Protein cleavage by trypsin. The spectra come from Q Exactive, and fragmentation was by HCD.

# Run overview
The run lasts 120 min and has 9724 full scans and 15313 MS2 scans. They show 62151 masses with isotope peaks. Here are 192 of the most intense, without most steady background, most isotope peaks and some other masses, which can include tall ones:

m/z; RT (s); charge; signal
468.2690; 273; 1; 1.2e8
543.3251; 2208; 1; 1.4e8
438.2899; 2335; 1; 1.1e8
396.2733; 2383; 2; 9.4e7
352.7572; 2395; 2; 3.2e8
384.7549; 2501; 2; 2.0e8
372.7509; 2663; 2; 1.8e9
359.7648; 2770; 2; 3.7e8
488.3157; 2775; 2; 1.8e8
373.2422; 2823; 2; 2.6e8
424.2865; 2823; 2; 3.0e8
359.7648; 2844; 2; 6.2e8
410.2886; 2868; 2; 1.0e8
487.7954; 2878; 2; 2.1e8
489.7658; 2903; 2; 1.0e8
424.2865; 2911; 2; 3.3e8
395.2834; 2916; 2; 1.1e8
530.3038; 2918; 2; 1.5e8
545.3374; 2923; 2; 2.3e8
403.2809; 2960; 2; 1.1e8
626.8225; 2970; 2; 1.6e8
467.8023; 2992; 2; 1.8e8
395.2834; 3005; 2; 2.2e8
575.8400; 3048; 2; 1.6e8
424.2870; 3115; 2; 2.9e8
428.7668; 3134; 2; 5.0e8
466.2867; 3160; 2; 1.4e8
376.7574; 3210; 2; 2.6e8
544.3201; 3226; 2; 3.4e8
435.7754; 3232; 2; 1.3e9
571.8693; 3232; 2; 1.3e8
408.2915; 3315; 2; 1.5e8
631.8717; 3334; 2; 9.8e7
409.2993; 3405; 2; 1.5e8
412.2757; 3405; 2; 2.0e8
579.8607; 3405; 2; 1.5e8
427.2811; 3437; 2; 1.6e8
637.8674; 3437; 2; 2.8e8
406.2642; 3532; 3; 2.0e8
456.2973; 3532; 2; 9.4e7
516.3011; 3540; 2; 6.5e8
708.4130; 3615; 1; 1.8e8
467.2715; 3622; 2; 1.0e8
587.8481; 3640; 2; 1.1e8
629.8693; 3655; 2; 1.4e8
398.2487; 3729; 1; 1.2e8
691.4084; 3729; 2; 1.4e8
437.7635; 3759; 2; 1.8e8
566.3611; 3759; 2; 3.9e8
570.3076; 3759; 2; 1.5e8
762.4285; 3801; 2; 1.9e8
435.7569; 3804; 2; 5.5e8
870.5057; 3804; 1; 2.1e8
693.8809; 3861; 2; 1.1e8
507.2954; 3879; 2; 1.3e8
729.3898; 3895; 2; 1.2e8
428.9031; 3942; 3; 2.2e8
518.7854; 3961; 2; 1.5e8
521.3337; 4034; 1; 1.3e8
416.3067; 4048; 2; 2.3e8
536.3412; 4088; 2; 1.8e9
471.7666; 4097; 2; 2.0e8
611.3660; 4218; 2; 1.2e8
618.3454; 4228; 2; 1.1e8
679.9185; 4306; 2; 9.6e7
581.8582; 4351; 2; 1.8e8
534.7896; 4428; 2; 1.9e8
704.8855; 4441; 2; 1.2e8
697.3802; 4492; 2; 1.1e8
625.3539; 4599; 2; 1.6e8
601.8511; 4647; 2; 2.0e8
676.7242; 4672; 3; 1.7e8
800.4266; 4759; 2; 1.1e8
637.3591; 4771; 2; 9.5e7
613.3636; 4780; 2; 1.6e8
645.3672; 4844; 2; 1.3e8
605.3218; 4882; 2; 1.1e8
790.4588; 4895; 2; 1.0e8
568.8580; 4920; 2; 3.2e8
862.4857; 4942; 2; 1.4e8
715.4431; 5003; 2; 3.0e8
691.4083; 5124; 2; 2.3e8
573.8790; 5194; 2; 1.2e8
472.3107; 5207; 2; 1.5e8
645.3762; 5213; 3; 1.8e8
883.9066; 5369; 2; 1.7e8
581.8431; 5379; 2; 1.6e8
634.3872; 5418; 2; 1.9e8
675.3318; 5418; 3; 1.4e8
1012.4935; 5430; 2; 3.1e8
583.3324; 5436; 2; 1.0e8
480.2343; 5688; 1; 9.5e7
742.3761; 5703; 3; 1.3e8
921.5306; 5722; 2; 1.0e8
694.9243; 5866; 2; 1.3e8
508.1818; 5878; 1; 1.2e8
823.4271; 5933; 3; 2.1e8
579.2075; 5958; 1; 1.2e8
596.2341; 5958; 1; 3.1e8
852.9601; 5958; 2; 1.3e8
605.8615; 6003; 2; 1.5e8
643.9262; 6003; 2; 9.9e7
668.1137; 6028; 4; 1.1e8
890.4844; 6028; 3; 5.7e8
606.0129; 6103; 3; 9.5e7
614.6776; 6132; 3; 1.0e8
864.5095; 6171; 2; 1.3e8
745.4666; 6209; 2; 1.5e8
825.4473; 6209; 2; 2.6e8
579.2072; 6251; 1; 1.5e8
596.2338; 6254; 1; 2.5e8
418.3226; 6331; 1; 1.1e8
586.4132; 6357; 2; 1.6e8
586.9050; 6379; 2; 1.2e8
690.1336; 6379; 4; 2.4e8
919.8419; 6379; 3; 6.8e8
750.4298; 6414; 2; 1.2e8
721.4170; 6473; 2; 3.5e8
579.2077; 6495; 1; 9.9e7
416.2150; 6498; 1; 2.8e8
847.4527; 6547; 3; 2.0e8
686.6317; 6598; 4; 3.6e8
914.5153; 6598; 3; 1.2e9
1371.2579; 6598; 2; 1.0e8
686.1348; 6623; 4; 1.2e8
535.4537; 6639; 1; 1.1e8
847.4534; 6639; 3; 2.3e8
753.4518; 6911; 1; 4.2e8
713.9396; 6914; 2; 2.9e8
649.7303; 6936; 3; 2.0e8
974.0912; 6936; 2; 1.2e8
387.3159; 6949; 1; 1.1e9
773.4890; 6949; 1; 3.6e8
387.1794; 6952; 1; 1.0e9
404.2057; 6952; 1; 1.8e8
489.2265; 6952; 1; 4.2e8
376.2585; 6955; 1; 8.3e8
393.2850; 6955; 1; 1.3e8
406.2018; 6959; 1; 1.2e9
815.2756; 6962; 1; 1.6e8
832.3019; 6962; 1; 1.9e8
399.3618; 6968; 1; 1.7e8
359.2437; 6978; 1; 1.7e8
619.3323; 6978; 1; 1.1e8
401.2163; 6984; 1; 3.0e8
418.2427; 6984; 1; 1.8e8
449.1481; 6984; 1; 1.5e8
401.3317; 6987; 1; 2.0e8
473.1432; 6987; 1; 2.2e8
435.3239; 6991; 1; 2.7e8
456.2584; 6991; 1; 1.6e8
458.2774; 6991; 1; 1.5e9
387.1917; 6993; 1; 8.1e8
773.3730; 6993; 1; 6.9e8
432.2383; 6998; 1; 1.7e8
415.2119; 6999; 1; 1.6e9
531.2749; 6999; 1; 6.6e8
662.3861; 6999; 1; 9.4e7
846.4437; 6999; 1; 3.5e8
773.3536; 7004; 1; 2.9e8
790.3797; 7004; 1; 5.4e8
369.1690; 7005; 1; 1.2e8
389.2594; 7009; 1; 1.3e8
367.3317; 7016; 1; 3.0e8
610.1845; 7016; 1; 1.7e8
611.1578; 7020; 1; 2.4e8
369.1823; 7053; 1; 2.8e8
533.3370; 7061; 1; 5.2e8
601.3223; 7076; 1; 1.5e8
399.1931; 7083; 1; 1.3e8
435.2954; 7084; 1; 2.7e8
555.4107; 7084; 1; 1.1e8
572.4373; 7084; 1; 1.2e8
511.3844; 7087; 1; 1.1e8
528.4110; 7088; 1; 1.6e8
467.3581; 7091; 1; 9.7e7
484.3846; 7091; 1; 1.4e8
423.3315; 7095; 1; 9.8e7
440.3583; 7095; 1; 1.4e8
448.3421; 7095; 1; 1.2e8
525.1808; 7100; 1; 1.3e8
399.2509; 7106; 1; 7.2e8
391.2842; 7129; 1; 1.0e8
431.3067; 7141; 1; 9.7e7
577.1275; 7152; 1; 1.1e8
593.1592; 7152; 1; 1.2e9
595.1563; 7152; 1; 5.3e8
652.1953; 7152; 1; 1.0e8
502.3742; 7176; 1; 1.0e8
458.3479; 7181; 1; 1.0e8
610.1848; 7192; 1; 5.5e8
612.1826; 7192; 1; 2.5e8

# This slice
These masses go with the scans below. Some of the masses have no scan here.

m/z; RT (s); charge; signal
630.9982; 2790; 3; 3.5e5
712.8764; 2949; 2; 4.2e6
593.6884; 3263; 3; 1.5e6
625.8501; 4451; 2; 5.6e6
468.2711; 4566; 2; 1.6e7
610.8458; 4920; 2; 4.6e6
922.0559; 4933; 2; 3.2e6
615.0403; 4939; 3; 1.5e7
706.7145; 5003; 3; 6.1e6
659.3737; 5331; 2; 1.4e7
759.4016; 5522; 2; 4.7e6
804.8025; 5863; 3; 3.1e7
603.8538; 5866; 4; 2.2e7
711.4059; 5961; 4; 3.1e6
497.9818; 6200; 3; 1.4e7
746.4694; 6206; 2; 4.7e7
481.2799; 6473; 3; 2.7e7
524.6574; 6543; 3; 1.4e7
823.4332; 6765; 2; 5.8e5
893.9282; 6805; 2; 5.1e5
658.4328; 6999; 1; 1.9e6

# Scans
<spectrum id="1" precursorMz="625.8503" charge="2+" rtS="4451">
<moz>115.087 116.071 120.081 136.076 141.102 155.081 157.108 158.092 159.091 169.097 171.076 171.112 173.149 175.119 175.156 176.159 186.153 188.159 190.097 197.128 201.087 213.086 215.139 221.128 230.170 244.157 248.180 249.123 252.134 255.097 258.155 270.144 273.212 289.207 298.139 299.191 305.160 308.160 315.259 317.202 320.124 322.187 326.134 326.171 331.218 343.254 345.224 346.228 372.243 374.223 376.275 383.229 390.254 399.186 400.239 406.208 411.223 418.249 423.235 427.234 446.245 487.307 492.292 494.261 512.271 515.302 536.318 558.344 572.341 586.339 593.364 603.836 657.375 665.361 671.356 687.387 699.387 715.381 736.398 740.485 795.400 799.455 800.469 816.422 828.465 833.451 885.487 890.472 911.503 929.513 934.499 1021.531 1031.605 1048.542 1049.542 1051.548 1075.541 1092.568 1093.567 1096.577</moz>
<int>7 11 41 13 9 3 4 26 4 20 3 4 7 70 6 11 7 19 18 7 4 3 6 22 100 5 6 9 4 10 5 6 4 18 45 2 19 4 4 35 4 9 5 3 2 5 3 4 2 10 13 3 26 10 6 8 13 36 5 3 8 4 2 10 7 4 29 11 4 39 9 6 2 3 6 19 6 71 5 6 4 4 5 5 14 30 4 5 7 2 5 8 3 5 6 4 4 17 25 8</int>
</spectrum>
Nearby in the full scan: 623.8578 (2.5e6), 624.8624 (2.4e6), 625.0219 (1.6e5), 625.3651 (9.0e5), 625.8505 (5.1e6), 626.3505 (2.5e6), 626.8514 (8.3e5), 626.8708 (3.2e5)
Sequence: [TMT6plex]-STPAELTFR
Probability correct: 0.99
Annotation: {"y1": 175.119, "y2": 322.187, "y3": 423.235, "y4": 536.318, "y5": 665.361, "y6": 736.398, "y7": 833.451, "y8": 934.499, "b1": 317.202, "b2": 418.249, "b3": 515.302, "b4": 586.339, "b5": 715.381, "b6": 828.465, "b7": 929.513, "y1-H2O": 157.108, "y1-NH3": 158.092, "y2-NH3": 305.160, "y3-NH3": 406.208, "y7-NH3": 816.422, "b2-H2O": 400.239, "b7-H2O": 911.503, "a1": 289.207, "a2": 390.254, "a3": 487.307, "a4": 558.344, "a5": 687.387, "a6": 800.469, "int(PA-CO)": 141.102, "int(PA)": 169.097, "int(LT-H2O)": 197.128, "int(AE)": 201.087, "int(LT)": 215.139, "int(TF-CO)": 221.128, "int(TF)": 249.123, "int(TPA-H2O)": 252.134, "int(TPA)": 270.144, "int(PAE)": 298.139, "int(TPAE)": 399.186, "int(PAEL)": 411.223, "int(PAELT)": 512.271, "immonium F": 120.081, "cleaved tag": 230.170}

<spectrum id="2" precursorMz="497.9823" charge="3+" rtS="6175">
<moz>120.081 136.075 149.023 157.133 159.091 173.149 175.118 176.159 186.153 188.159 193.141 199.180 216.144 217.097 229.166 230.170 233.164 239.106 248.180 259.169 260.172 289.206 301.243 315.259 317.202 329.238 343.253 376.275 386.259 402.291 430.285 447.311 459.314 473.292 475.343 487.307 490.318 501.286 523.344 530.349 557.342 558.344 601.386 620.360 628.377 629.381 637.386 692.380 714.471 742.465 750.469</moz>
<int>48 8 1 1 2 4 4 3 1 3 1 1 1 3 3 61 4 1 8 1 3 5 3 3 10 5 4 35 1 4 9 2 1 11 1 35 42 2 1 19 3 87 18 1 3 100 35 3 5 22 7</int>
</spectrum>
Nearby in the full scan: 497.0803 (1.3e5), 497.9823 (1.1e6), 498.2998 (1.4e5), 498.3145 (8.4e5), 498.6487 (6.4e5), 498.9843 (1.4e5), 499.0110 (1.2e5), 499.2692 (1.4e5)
Sequence: [TMT6plex]-SLGAAIIFNK[TMT6plex]
Probability correct: 0.99
Annotation: {"y1": 376.275, "y2": 490.318, "y3": 637.386, "y4": 750.469, "b1": 317.202, "b2": 430.285, "b3": 487.307, "b4": 558.344, "b5": 629.381, "b6": 742.465, "y2-NH3": 473.292, "y3-NH3": 620.360, "a1": 289.206, "a2": 402.291, "a3": 459.314, "a4": 530.349, "a5": 601.386, "a6": 714.471, "immonium F": 120.081, "cleaved tag": 230.170}

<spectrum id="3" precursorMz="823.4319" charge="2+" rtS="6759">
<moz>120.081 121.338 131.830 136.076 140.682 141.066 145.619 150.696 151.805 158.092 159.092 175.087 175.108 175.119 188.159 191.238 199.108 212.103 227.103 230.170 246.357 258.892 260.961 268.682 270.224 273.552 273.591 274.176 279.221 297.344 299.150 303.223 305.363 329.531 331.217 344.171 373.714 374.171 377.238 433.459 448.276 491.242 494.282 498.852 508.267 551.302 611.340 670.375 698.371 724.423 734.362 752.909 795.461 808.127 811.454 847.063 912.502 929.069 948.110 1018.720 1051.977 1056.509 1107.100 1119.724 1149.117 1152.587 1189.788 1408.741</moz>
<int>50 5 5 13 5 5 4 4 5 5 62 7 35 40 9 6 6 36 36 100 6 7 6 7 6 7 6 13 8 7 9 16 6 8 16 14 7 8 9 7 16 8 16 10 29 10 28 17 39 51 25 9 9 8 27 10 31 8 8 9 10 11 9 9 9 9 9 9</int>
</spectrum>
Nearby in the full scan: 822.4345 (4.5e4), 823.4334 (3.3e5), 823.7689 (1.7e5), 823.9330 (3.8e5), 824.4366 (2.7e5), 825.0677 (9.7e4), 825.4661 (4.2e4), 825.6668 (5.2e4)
Sequence: [TMT6plex]-TYGFLTPEFWR
Probability correct: 0.99
Annotation: {"y1": 175.119, "y3": 508.267, "y5": 734.362, "y9": 1152.587, "b1": 331.217, "b2": 494.282, "b3": 551.302, "b4": 698.371, "b5": 811.454, "b6": 912.502, "y1-NH3": 158.092, "y2-NH3": 344.171, "y3-NH3": 491.242, "a1": 303.223, "a4": 670.375, "int(PEF)": 374.171, "immonium F": 120.081, "immonium Y": 136.076, "immonium W": 159.092, "cleaved tag": 230.170}

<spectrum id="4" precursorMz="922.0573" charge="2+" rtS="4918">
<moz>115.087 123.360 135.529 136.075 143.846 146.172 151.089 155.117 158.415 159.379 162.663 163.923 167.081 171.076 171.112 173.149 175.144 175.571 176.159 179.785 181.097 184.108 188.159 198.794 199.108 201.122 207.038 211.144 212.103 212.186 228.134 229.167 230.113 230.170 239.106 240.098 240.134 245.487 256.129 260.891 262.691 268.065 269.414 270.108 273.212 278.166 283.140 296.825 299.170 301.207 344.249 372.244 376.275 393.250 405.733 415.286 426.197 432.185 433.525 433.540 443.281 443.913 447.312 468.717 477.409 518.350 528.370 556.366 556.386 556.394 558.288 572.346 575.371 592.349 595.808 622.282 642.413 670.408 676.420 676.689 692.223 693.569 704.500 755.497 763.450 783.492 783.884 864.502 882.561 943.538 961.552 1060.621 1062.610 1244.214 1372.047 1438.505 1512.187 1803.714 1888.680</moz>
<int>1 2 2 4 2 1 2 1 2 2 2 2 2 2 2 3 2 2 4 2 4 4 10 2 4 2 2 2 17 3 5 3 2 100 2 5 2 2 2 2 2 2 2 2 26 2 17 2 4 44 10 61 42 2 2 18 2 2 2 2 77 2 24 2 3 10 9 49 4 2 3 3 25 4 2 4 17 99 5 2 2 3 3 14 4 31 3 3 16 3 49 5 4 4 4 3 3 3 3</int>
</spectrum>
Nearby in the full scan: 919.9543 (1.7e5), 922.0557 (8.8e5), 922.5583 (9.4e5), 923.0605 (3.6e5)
Sequence: [TMT6plex]-AAALNIVPTSTGAAK[TMT6plex]
Probability correct: 0.99
Annotation: {"y1": 376.275, "y2": 447.312, "y3": 518.350, "y4": 575.371, "y5": 676.420, "y6": 763.450, "y7": 864.502, "y8": 961.552, "y9": 1060.621, "b1": 301.207, "b2": 372.244, "b3": 443.281, "b4": 556.366, "b5": 670.408, "b6": 783.492, "b7": 882.561, "y8-H2O": 943.538, "a1": 273.212, "a2": 344.249, "a3": 415.286, "a4": 528.370, "a5": 642.413, "a6": 755.497, "int(PT-CO)": 171.112, "int(PT-H2O)": 181.097, "int(PT)": 199.108, "int(TGA-H2O)": 212.103, "int(LN)": 228.134, "int(TGA)": 230.113, "int(ALN)": 299.170, "cleaved tag": 230.170}

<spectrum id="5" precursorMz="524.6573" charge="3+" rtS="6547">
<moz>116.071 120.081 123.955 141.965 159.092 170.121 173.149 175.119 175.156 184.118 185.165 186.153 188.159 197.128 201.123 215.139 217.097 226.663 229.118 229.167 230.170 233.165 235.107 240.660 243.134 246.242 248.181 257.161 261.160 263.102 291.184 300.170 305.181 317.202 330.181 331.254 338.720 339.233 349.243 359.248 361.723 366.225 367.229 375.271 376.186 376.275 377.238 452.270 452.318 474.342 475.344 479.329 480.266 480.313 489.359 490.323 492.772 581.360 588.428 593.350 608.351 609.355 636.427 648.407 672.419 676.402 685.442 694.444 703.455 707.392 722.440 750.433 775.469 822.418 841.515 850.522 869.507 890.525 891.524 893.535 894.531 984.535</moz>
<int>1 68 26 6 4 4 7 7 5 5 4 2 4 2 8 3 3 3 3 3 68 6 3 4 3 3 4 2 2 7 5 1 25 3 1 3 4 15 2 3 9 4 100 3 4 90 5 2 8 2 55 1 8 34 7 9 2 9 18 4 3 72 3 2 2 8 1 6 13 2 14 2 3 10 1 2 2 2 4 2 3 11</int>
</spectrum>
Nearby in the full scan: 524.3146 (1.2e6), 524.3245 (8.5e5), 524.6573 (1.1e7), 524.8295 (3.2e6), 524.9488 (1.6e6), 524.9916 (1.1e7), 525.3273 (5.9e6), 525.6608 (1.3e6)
Sequence: [TMT6plex]-LEHLFDVIK[TMT6plex]
Probability correct: 0.35
Close rivals: [TMT6plex]-LEHLDFVIK[TMT6plex] - 0.10
The order of two neighbouring residues is in doubt.
Annotation, taking the likeliest candidate: {"y1": 376.275, "y2": 489.359, "y3": 588.428, "y4": 703.455, "y5": 850.522, "b3": 609.355, "b3++": 305.181, "b4": 722.440, "b4++": 361.723, "b5": 869.507, "b6": 984.535, "b6++": 492.772, "y1-NH3": 359.248, "y4-H2O": 685.442, "a3": 581.360, "a4": 694.444, "a5": 841.515, "int(LFD)": 376.186, "immonium F": 120.081, "cleaved tag": 230.170}

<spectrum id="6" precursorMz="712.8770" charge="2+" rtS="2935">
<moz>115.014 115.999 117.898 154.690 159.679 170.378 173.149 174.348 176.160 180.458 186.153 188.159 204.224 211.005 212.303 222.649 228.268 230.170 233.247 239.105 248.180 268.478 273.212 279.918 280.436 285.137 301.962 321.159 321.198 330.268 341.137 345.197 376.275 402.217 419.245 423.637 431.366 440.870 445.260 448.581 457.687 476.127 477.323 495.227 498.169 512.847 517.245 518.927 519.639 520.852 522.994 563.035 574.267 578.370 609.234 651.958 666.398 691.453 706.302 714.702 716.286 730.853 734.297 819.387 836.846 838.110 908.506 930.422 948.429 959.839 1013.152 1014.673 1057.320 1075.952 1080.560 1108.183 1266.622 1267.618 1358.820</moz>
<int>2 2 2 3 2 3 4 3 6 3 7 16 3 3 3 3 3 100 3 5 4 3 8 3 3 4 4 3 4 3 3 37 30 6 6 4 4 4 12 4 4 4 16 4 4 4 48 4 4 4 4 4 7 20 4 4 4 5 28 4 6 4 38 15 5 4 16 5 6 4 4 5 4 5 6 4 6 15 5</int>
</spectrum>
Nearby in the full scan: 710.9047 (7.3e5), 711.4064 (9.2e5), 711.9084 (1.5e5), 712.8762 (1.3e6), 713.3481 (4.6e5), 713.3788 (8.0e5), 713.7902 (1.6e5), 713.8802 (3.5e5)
Sequence: [TMT6plex]-DGDGC[Carbamidomethyl]ITTK[TMT6plex]
Probability correct: 0.99
Annotation: {"y1": 376.275, "y2": 477.323, "y3": 578.370, "y4": 691.453, "y6": 908.506, "y8": 1080.560, "b1": 345.197, "b2": 402.217, "b3": 517.245, "b4": 574.267, "b5": 734.297, "b7": 948.429, "b5-H2O": 716.286, "b7-H2O": 930.422, "a5": 706.302, "cleaved tag": 230.170}

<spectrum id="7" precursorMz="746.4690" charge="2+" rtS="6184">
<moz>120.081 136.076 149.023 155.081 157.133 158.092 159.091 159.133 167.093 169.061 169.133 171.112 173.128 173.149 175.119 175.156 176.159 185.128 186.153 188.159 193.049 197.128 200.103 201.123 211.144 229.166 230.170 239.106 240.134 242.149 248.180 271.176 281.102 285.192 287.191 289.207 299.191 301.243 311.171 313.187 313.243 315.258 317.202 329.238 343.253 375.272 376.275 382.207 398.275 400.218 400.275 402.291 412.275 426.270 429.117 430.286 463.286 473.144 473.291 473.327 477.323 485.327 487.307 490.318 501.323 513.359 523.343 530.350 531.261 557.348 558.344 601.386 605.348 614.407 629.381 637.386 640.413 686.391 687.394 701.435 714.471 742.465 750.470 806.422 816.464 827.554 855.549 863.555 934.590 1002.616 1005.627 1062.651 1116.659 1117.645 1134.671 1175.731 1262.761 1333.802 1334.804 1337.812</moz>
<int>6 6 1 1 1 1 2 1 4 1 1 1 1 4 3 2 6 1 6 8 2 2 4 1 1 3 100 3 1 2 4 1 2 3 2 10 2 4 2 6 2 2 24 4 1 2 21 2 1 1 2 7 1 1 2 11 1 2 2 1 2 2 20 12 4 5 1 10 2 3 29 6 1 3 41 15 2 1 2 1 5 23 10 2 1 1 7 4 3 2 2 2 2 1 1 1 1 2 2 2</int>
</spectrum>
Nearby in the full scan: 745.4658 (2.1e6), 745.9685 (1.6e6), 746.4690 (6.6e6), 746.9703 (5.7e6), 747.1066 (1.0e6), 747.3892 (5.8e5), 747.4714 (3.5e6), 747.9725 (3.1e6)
Same neutral mass as scan 2, in a different charge state and at about the same time. The peaks in common include scan 2's b3, b4, b5, b6, y1, y2, y3 and y4.
Sequence: [TMT6plex]-SLGAAIIFNK[TMT6plex]
Probability correct: 0.99
Annotation: {"y1": 376.275, "y2": 490.318, "y3": 637.386, "y4": 750.470, "y5": 863.555, "y6": 934.590, "y7": 1005.627, "y8": 1062.651, "y9": 1175.731, "b1": 317.202, "b2": 430.286, "b3": 487.307, "b4": 558.344, "b5": 629.381, "b6": 742.465, "b7": 855.549, "b8": 1002.616, "b9": 1116.659, "y2-NH3": 473.291, "b2-H2O": 412.275, "a1": 289.207, "a2": 402.291, "a4": 530.350, "a5": 601.386, "a6": 714.471, "a7": 827.554, "int(AI-CO)": 157.133, "int(LG)": 171.112, "int(AI)": 185.128, "int(GAA)": 200.103, "int(LGA)": 242.149, "int(LGAA)": 313.187, "immonium F": 120.081, "cleaved tag": 230.170}

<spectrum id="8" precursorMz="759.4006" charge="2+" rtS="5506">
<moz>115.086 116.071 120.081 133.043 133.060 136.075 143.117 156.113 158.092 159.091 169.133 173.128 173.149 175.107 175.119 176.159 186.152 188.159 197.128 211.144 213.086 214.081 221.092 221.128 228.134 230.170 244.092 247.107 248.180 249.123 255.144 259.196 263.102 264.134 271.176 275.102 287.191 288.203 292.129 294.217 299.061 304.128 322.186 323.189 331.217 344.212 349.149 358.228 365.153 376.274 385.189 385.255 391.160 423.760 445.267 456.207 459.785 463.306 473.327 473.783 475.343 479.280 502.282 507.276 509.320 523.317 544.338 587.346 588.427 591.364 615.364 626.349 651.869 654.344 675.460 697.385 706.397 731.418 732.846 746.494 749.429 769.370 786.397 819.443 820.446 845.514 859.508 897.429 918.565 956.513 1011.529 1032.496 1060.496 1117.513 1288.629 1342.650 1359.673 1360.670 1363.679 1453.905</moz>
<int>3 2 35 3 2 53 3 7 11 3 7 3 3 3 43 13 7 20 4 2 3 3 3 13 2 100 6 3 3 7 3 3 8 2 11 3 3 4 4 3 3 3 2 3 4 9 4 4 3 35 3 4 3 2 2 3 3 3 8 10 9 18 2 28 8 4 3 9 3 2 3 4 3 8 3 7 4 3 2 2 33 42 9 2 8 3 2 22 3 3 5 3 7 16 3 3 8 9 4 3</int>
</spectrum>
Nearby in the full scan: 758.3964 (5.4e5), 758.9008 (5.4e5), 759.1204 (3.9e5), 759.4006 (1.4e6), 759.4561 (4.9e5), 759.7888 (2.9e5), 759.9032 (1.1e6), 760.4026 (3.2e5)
Sequence: [TMT6plex]-GGYFDQYGIIR
Probability correct: 0.99
Annotation: {"y1": 175.119, "y2": 288.203, "y6": 749.429, "y8": 1011.529, "b1": 287.191, "b2": 344.212, "b3": 507.276, "b4": 654.344, "b5": 769.370, "b6": 897.429, "b7": 1060.496, "b8": 1117.513, "y1-NH3": 158.092, "y2-NH3": 271.176, "a1": 259.196, "a3": 479.280, "a4": 626.349, "a7": 1032.496, "int(GY)": 221.092, "int(DQ)": 244.092, "int(FD)": 263.102, "int(QY-CO)": 264.134, "int(QY)": 292.129, "int(QYG)": 349.149, "int(FDQ)": 391.160, "immonium F": 120.081, "immonium Y": 136.075, "cleaved tag": 230.170}

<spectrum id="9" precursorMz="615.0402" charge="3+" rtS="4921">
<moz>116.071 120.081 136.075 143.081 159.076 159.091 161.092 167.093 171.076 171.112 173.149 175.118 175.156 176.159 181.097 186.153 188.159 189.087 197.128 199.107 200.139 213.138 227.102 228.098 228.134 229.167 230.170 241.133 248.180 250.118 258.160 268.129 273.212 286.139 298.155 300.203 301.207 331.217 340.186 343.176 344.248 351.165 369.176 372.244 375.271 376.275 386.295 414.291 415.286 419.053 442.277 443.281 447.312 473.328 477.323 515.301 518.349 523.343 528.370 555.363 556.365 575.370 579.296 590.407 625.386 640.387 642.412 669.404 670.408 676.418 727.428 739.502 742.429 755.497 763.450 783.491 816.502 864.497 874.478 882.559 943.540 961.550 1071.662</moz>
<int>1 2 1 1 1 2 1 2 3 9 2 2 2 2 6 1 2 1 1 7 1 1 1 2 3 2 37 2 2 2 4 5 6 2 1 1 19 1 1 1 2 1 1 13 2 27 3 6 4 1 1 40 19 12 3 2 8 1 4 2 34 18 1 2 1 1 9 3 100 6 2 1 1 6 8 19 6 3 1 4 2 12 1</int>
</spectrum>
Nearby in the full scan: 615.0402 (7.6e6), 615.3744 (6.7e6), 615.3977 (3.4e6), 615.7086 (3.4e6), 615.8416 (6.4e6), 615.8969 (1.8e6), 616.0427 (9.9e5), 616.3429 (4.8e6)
The same neutral mass as scan 4, at another charge and at about the same time. The peaks in common include that scan's y1, y2, y3, y4, y5, y6, y7 and y8.
Sequence: [TMT6plex]-AAALNIVPTSTGAAK[TMT6plex]
Probability correct: 0.99
Annotation: {"y1": 376.275, "y2": 447.312, "y3": 518.349, "y4": 575.370, "y5": 676.418, "y6": 763.450, "y7": 864.497, "y8": 961.550, "b1": 301.207, "b2": 372.244, "b3": 443.281, "b4": 556.365, "b5": 670.408, "b6": 783.491, "b7": 882.559, "y8-H2O": 943.540, "y13-H2O++": 727.428, "a1": 273.212, "a2": 344.248, "a3": 415.286, "a4": 528.370, "a5": 642.412, "a6": 755.497, "int(AA)": 143.081, "int(TG)": 159.076, "int(TS-CO)": 161.092, "int(TS-H2O)": 171.076, "int(PT-CO)": 171.112, "int(PT-H2O)": 181.097, "int(TS)": 189.087, "int(VP)": 197.128, "int(PT)": 199.107, "int(LN-CO)": 200.139, "int(LN)": 228.134, "int(PTS-H2O)": 268.129, "int(PTS)": 286.139, "cleaved tag": 230.170}

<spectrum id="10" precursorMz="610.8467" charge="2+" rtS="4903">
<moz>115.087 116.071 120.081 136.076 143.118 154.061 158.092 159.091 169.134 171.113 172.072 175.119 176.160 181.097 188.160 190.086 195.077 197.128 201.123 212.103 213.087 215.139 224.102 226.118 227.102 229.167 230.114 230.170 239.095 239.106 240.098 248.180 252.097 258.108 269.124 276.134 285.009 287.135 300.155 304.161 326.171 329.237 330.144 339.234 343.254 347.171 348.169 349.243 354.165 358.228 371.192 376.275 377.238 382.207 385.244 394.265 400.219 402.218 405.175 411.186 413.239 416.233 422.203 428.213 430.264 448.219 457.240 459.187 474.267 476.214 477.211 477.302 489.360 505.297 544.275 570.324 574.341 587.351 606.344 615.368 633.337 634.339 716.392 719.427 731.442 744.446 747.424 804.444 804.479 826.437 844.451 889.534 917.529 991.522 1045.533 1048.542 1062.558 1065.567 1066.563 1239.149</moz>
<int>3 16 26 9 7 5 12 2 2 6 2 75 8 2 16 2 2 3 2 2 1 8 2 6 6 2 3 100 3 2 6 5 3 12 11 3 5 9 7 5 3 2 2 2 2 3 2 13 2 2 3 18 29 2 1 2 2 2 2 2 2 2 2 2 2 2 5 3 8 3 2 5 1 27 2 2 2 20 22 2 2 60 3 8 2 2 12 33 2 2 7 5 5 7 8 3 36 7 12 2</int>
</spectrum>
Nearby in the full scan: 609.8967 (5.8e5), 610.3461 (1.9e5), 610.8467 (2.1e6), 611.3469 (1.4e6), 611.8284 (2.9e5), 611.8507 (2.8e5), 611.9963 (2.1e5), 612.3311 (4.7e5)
Sequence: [TMT6plex]-FQEIGLER
Probability correct: 0.99
Annotation: {"y1": 175.119, "y2": 304.161, "y4": 474.267, "y5": 587.351, "y6": 716.392, "y7": 844.451, "b1": 377.238, "b2": 505.297, "b3": 634.339, "b4": 747.424, "b5": 804.444, "b6": 917.529, "y1-NH3": 158.092, "y2-NH3": 287.135, "y3-NH3": 400.219, "y4-NH3": 457.240, "y5-NH3": 570.324, "y7-H2O": 826.437, "a1": 349.243, "a2": 477.302, "a3": 606.344, "a4": 719.427, "a6": 889.534, "int(IG-CO)": 143.118, "int(IG)": 171.113, "int(QE-CO)": 230.114, "int(QE-H2O)": 240.098, "int(QE)": 258.108, "int(EIG)": 300.155, "int(QEI)": 371.192, "int(EIGL)": 413.239, "int(QEIG)": 428.213, "immonium F": 120.081, "cleaved tag": 230.170}

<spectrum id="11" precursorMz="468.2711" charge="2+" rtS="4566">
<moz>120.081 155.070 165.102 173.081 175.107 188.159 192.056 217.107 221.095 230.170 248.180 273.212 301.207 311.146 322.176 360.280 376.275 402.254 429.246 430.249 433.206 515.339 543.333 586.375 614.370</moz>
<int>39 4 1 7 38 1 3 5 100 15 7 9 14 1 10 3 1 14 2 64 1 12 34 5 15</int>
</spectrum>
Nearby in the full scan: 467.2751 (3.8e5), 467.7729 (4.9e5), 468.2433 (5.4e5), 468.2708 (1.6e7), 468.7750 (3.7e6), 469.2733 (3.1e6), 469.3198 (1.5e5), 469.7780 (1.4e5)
Sequence: no reliable match

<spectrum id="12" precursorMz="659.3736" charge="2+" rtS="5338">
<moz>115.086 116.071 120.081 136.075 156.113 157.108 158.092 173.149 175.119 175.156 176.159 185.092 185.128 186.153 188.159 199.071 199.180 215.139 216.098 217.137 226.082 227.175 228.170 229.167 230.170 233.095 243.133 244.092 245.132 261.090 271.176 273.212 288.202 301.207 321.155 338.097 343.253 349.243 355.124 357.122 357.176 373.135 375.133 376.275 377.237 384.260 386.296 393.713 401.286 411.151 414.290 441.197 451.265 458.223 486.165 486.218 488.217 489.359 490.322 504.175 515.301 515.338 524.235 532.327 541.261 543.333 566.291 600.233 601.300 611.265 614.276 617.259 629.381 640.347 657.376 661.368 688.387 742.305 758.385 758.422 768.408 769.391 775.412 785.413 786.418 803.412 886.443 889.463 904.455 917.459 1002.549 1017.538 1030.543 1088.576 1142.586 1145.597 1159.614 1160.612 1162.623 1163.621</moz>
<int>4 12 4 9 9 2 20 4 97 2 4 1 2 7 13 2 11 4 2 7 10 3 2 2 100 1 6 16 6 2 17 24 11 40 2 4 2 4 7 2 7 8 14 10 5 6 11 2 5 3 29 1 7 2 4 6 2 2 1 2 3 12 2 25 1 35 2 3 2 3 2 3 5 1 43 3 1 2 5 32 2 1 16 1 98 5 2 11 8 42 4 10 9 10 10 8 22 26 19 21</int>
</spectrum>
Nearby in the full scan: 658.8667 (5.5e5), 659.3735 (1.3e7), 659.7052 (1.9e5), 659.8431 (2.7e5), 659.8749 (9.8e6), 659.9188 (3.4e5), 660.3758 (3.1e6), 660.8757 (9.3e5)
Sequence: [TMT6plex]-ALENEMLLR
Probability correct: 0.99
Annotation: {"y1": 175.119, "y2": 288.202, "y3": 401.286, "y4": 532.327, "y5": 661.368, "y6": 775.412, "y7": 904.455, "y8": 1017.538, "b1": 301.207, "b2": 414.290, "b3": 543.333, "b4": 657.376, "b5": 786.418, "b6": 917.459, "b7": 1030.543, "y1-H2O": 157.108, "y1-NH3": 158.092, "y2-NH3": 271.176, "y3-NH3": 384.260, "y4-NH3": 515.301, "y6-NH3": 758.385, "y7-H2O": 886.443, "b4-NH3": 640.347, "b5-H2O": 768.408, "b5-NH3": 769.391, "a1": 273.212, "a2": 386.296, "a3": 515.338, "a4": 629.381, "a5": 758.422, "a6": 889.463, "a7": 1002.549, "int(LL-CO)": 199.180, "int(LE-CO)": 215.139, "int(EN-CO)": 216.098, "int(ML-CO)": 217.137, "int(EN-H2O)": 226.082, "int(LL)": 227.175, "int(EM-CO)": 233.095, "int(LE)": 243.133, "int(EN)": 244.092, "int(ML)": 245.132, "int(EM)": 261.090, "int(ENE-H2O)": 355.124, "int(NEM-H2O)": 357.122, "int(LEN)": 357.176, "int(ENE)": 373.135, "int(NEM)": 375.133, "int(LENE)": 486.218, "int(NEML)": 488.217, "int(ENEM)": 504.175, "cleaved tag": 230.170}

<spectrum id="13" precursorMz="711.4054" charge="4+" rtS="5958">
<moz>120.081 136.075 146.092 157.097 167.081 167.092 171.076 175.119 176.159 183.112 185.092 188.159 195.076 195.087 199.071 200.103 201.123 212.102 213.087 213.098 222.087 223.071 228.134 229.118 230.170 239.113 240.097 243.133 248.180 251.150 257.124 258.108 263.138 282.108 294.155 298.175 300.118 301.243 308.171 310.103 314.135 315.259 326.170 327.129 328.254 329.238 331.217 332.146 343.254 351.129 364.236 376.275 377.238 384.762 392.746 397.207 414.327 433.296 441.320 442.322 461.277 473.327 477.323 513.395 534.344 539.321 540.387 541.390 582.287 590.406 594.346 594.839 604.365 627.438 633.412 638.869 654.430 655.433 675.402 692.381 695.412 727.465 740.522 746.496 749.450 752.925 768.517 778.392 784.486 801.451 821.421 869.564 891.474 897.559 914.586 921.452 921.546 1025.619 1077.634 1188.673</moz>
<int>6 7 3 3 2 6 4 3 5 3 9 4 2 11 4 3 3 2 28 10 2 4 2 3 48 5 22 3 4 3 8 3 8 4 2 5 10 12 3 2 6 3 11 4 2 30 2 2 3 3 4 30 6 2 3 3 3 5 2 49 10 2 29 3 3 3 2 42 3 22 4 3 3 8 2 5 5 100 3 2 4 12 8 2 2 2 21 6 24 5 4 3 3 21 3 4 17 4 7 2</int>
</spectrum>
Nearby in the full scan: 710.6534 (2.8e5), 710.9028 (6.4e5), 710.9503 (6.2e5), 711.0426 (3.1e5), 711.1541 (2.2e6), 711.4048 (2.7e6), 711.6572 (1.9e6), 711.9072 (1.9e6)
Sequence: [TMT6plex]-VLVNIEQQSPDIAQGVHGHLTK[TMT6plex] as its M+1 isotope
Probability correct: 0.98
Annotation: {"y1": 376.275, "y2": 477.323, "y3": 590.406, "y4": 727.465, "y4++": 364.236, "y5": 784.486, "y5++": 392.746, "y6": 921.546, "y6++": 461.277, "y8": 1077.634, "y8++": 539.321, "y10++": 638.869, "y11++": 695.412, "y12++": 752.925, "y13++": 801.451, "b1": 329.238, "b2": 442.322, "b3": 541.390, "b4": 655.433, "b5": 768.517, "b6": 897.559, "b7": 1025.619, "y9-NH3": 1188.673, "y9-H2O++": 594.346, "y9-NH3++": 594.839, "a1": 301.243, "a2": 414.327, "a3": 513.395, "a4": 627.438, "a5": 740.522, "a6": 869.564, "int(GV)": 157.097, "int(SP-H2O)": 167.081, "int(HG-CO)": 167.092, "int(SP)": 185.092, "int(HG)": 195.087, "int(AQ)": 200.103, "int(DI-CO)": 201.123, "int(PD)": 213.087, "int(NI)": 228.134, "int(DI)": 229.118, "int(EQ-H2O)": 240.097, "int(IE)": 243.133, "int(HL)": 251.150, "int(QQ)": 257.124, "int(EQ)": 258.108, "int(SPD-H2O)": 282.108, "int(GVH)": 294.155, "int(SPD)": 300.118, "int(GHL)": 308.171, "int(PDI)": 326.170, "int(HGH)": 332.146, "int(PDIA)": 397.207, "int(PDIAQG)": 582.287, "cleaved tag": 230.170}

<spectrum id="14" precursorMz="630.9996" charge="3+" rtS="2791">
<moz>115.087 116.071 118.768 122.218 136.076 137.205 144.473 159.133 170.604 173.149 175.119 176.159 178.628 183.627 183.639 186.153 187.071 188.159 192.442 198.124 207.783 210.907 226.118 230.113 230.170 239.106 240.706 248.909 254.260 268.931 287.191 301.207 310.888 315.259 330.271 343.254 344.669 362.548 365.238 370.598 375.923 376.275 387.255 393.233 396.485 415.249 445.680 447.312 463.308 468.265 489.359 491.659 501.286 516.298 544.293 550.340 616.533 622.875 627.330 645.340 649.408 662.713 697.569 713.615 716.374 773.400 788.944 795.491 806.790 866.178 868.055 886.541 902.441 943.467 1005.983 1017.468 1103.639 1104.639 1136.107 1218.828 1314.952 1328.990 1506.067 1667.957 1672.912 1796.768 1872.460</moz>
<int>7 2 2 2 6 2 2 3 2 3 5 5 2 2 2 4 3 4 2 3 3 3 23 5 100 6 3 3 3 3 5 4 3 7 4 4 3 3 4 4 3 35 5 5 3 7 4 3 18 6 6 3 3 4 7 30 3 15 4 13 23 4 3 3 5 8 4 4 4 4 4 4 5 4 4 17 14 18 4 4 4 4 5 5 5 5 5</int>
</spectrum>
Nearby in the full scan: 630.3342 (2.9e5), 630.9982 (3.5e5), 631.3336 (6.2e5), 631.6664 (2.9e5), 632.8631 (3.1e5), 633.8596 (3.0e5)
Sequence: none found

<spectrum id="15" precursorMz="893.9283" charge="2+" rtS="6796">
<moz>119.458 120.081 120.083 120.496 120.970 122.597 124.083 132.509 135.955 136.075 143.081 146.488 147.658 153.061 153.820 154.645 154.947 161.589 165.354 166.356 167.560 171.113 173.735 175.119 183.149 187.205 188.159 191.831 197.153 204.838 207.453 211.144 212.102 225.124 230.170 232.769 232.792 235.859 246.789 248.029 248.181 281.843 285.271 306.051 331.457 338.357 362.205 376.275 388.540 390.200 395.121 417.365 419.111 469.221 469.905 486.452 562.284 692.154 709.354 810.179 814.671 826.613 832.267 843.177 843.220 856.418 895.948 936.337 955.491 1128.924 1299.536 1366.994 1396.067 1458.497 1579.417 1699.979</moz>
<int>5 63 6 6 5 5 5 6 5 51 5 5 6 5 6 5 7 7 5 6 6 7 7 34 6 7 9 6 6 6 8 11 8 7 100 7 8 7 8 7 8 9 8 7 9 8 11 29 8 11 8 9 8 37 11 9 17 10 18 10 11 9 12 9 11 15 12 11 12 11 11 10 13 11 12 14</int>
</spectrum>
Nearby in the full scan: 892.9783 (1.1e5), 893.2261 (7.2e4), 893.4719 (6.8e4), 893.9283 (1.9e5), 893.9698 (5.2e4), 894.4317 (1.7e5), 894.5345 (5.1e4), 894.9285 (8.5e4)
Sequence: [TMT6plex]-C[Carbamidomethyl]ATFFVFTDYMR
Probability correct: 0.99
Annotation: {"y1": 175.119, "y3": 469.221, "b1": 390.200, "b3": 562.284, "b4": 709.354, "b5": 856.418, "b6": 955.491, "a1": 362.205, "immonium F": 120.081, "immonium Y": 136.075, "cleaved tag": 230.170}

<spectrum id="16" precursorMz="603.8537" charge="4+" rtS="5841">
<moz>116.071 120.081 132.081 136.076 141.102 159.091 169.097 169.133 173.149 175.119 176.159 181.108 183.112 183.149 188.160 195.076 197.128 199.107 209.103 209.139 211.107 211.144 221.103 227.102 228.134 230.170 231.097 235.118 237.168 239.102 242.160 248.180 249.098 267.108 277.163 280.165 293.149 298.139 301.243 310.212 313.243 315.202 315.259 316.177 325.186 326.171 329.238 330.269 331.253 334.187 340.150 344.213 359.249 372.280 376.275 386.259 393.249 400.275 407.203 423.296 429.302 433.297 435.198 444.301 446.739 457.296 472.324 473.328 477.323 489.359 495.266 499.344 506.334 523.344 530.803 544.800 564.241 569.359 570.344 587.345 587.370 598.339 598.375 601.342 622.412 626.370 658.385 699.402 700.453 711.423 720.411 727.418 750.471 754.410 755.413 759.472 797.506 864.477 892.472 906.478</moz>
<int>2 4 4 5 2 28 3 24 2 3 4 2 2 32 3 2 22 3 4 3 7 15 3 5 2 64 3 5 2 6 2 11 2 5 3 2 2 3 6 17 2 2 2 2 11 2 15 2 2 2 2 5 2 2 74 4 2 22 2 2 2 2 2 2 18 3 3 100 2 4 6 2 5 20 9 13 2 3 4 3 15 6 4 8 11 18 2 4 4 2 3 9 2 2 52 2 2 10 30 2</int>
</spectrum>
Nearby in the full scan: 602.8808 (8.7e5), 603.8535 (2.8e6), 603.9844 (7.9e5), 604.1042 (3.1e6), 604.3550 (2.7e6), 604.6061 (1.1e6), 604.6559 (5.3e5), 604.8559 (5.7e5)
Sequence: [TMT6plex]-VAPEEHPVLLTEAPLNPK[TMT6plex]
Probability correct: 0.99
Annotation: {"y1": 376.275, "y2": 473.328, "y2++": 237.168, "y3": 587.370, "y4": 700.453, "y5": 797.506, "b1": 329.238, "b2": 400.275, "b4": 626.370, "b5": 755.413, "b6": 892.472, "b6++": 446.739, "b7++": 495.266, "b8++": 544.800, "b9++": 601.342, "y1-NH3": 359.249, "y3-H2O": 569.359, "y3-NH3": 570.344, "b11-H2O++": 699.402, "a1": 301.243, "a2": 372.280, "a4": 598.375, "a5": 727.418, "a6": 864.477, "int(AP-CO)": 141.102, "int(AP)": 169.097, "int(PV-CO)": 169.133, "int(PL-CO)": 183.149, "int(PV)": 197.128, "int(PE-CO)": 199.107, "int(PL)": 211.144, "int(PE)": 227.102, "int(LN)": 228.134, "int(TE)": 231.097, "int(HP)": 235.118, "int(EH-H2O)": 249.098, "int(EH)": 267.108, "int(APE)": 298.139, "int(PVL)": 310.212, "int(PLN)": 325.186, "int(HPV)": 334.187, "int(PVLL)": 423.296, "cleaved tag": 230.170}

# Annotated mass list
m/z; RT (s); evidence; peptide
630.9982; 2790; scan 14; not assigned
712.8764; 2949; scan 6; [TMT6plex]-DGDGC[Carbamidomethyl]ITTK[TMT6plex]
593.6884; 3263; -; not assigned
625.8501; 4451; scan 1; [TMT6plex]-STPAELTFR
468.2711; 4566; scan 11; not assigned
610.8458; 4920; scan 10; [TMT6plex]-FQEIGLER
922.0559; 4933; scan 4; [TMT6plex]-AAALNIVPTSTGAAK[TMT6plex]
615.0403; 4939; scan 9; [TMT6plex]-AAALNIVPTSTGAAK[TMT6plex]
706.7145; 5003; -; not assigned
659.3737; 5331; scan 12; [TMT6plex]-ALENEMLLR
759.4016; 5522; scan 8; [TMT6plex]-GGYFDQYGIIR
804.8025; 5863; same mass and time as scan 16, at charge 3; [TMT6plex]-VAPEEHPVLLTEAPLNPK[TMT6plex]
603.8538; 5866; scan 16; [TMT6plex]-VAPEEHPVLLTEAPLNPK[TMT6plex]
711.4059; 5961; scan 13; [TMT6plex]-VLVNIEQQSPDIAQGVHGHLTK[TMT6plex] as its M+1 isotope
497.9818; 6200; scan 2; [TMT6plex]-SLGAAIIFNK[TMT6plex]
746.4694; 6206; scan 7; [TMT6plex]-SLGAAIIFNK[TMT6plex]
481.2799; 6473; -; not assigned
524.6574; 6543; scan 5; [TMT6plex]-LEHLFDVIK[TMT6plex] (only a guess)
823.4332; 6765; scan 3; [TMT6plex]-TYGFLTPEFWR
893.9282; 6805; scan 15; [TMT6plex]-C[Carbamidomethyl]ATFFVFTDYMR
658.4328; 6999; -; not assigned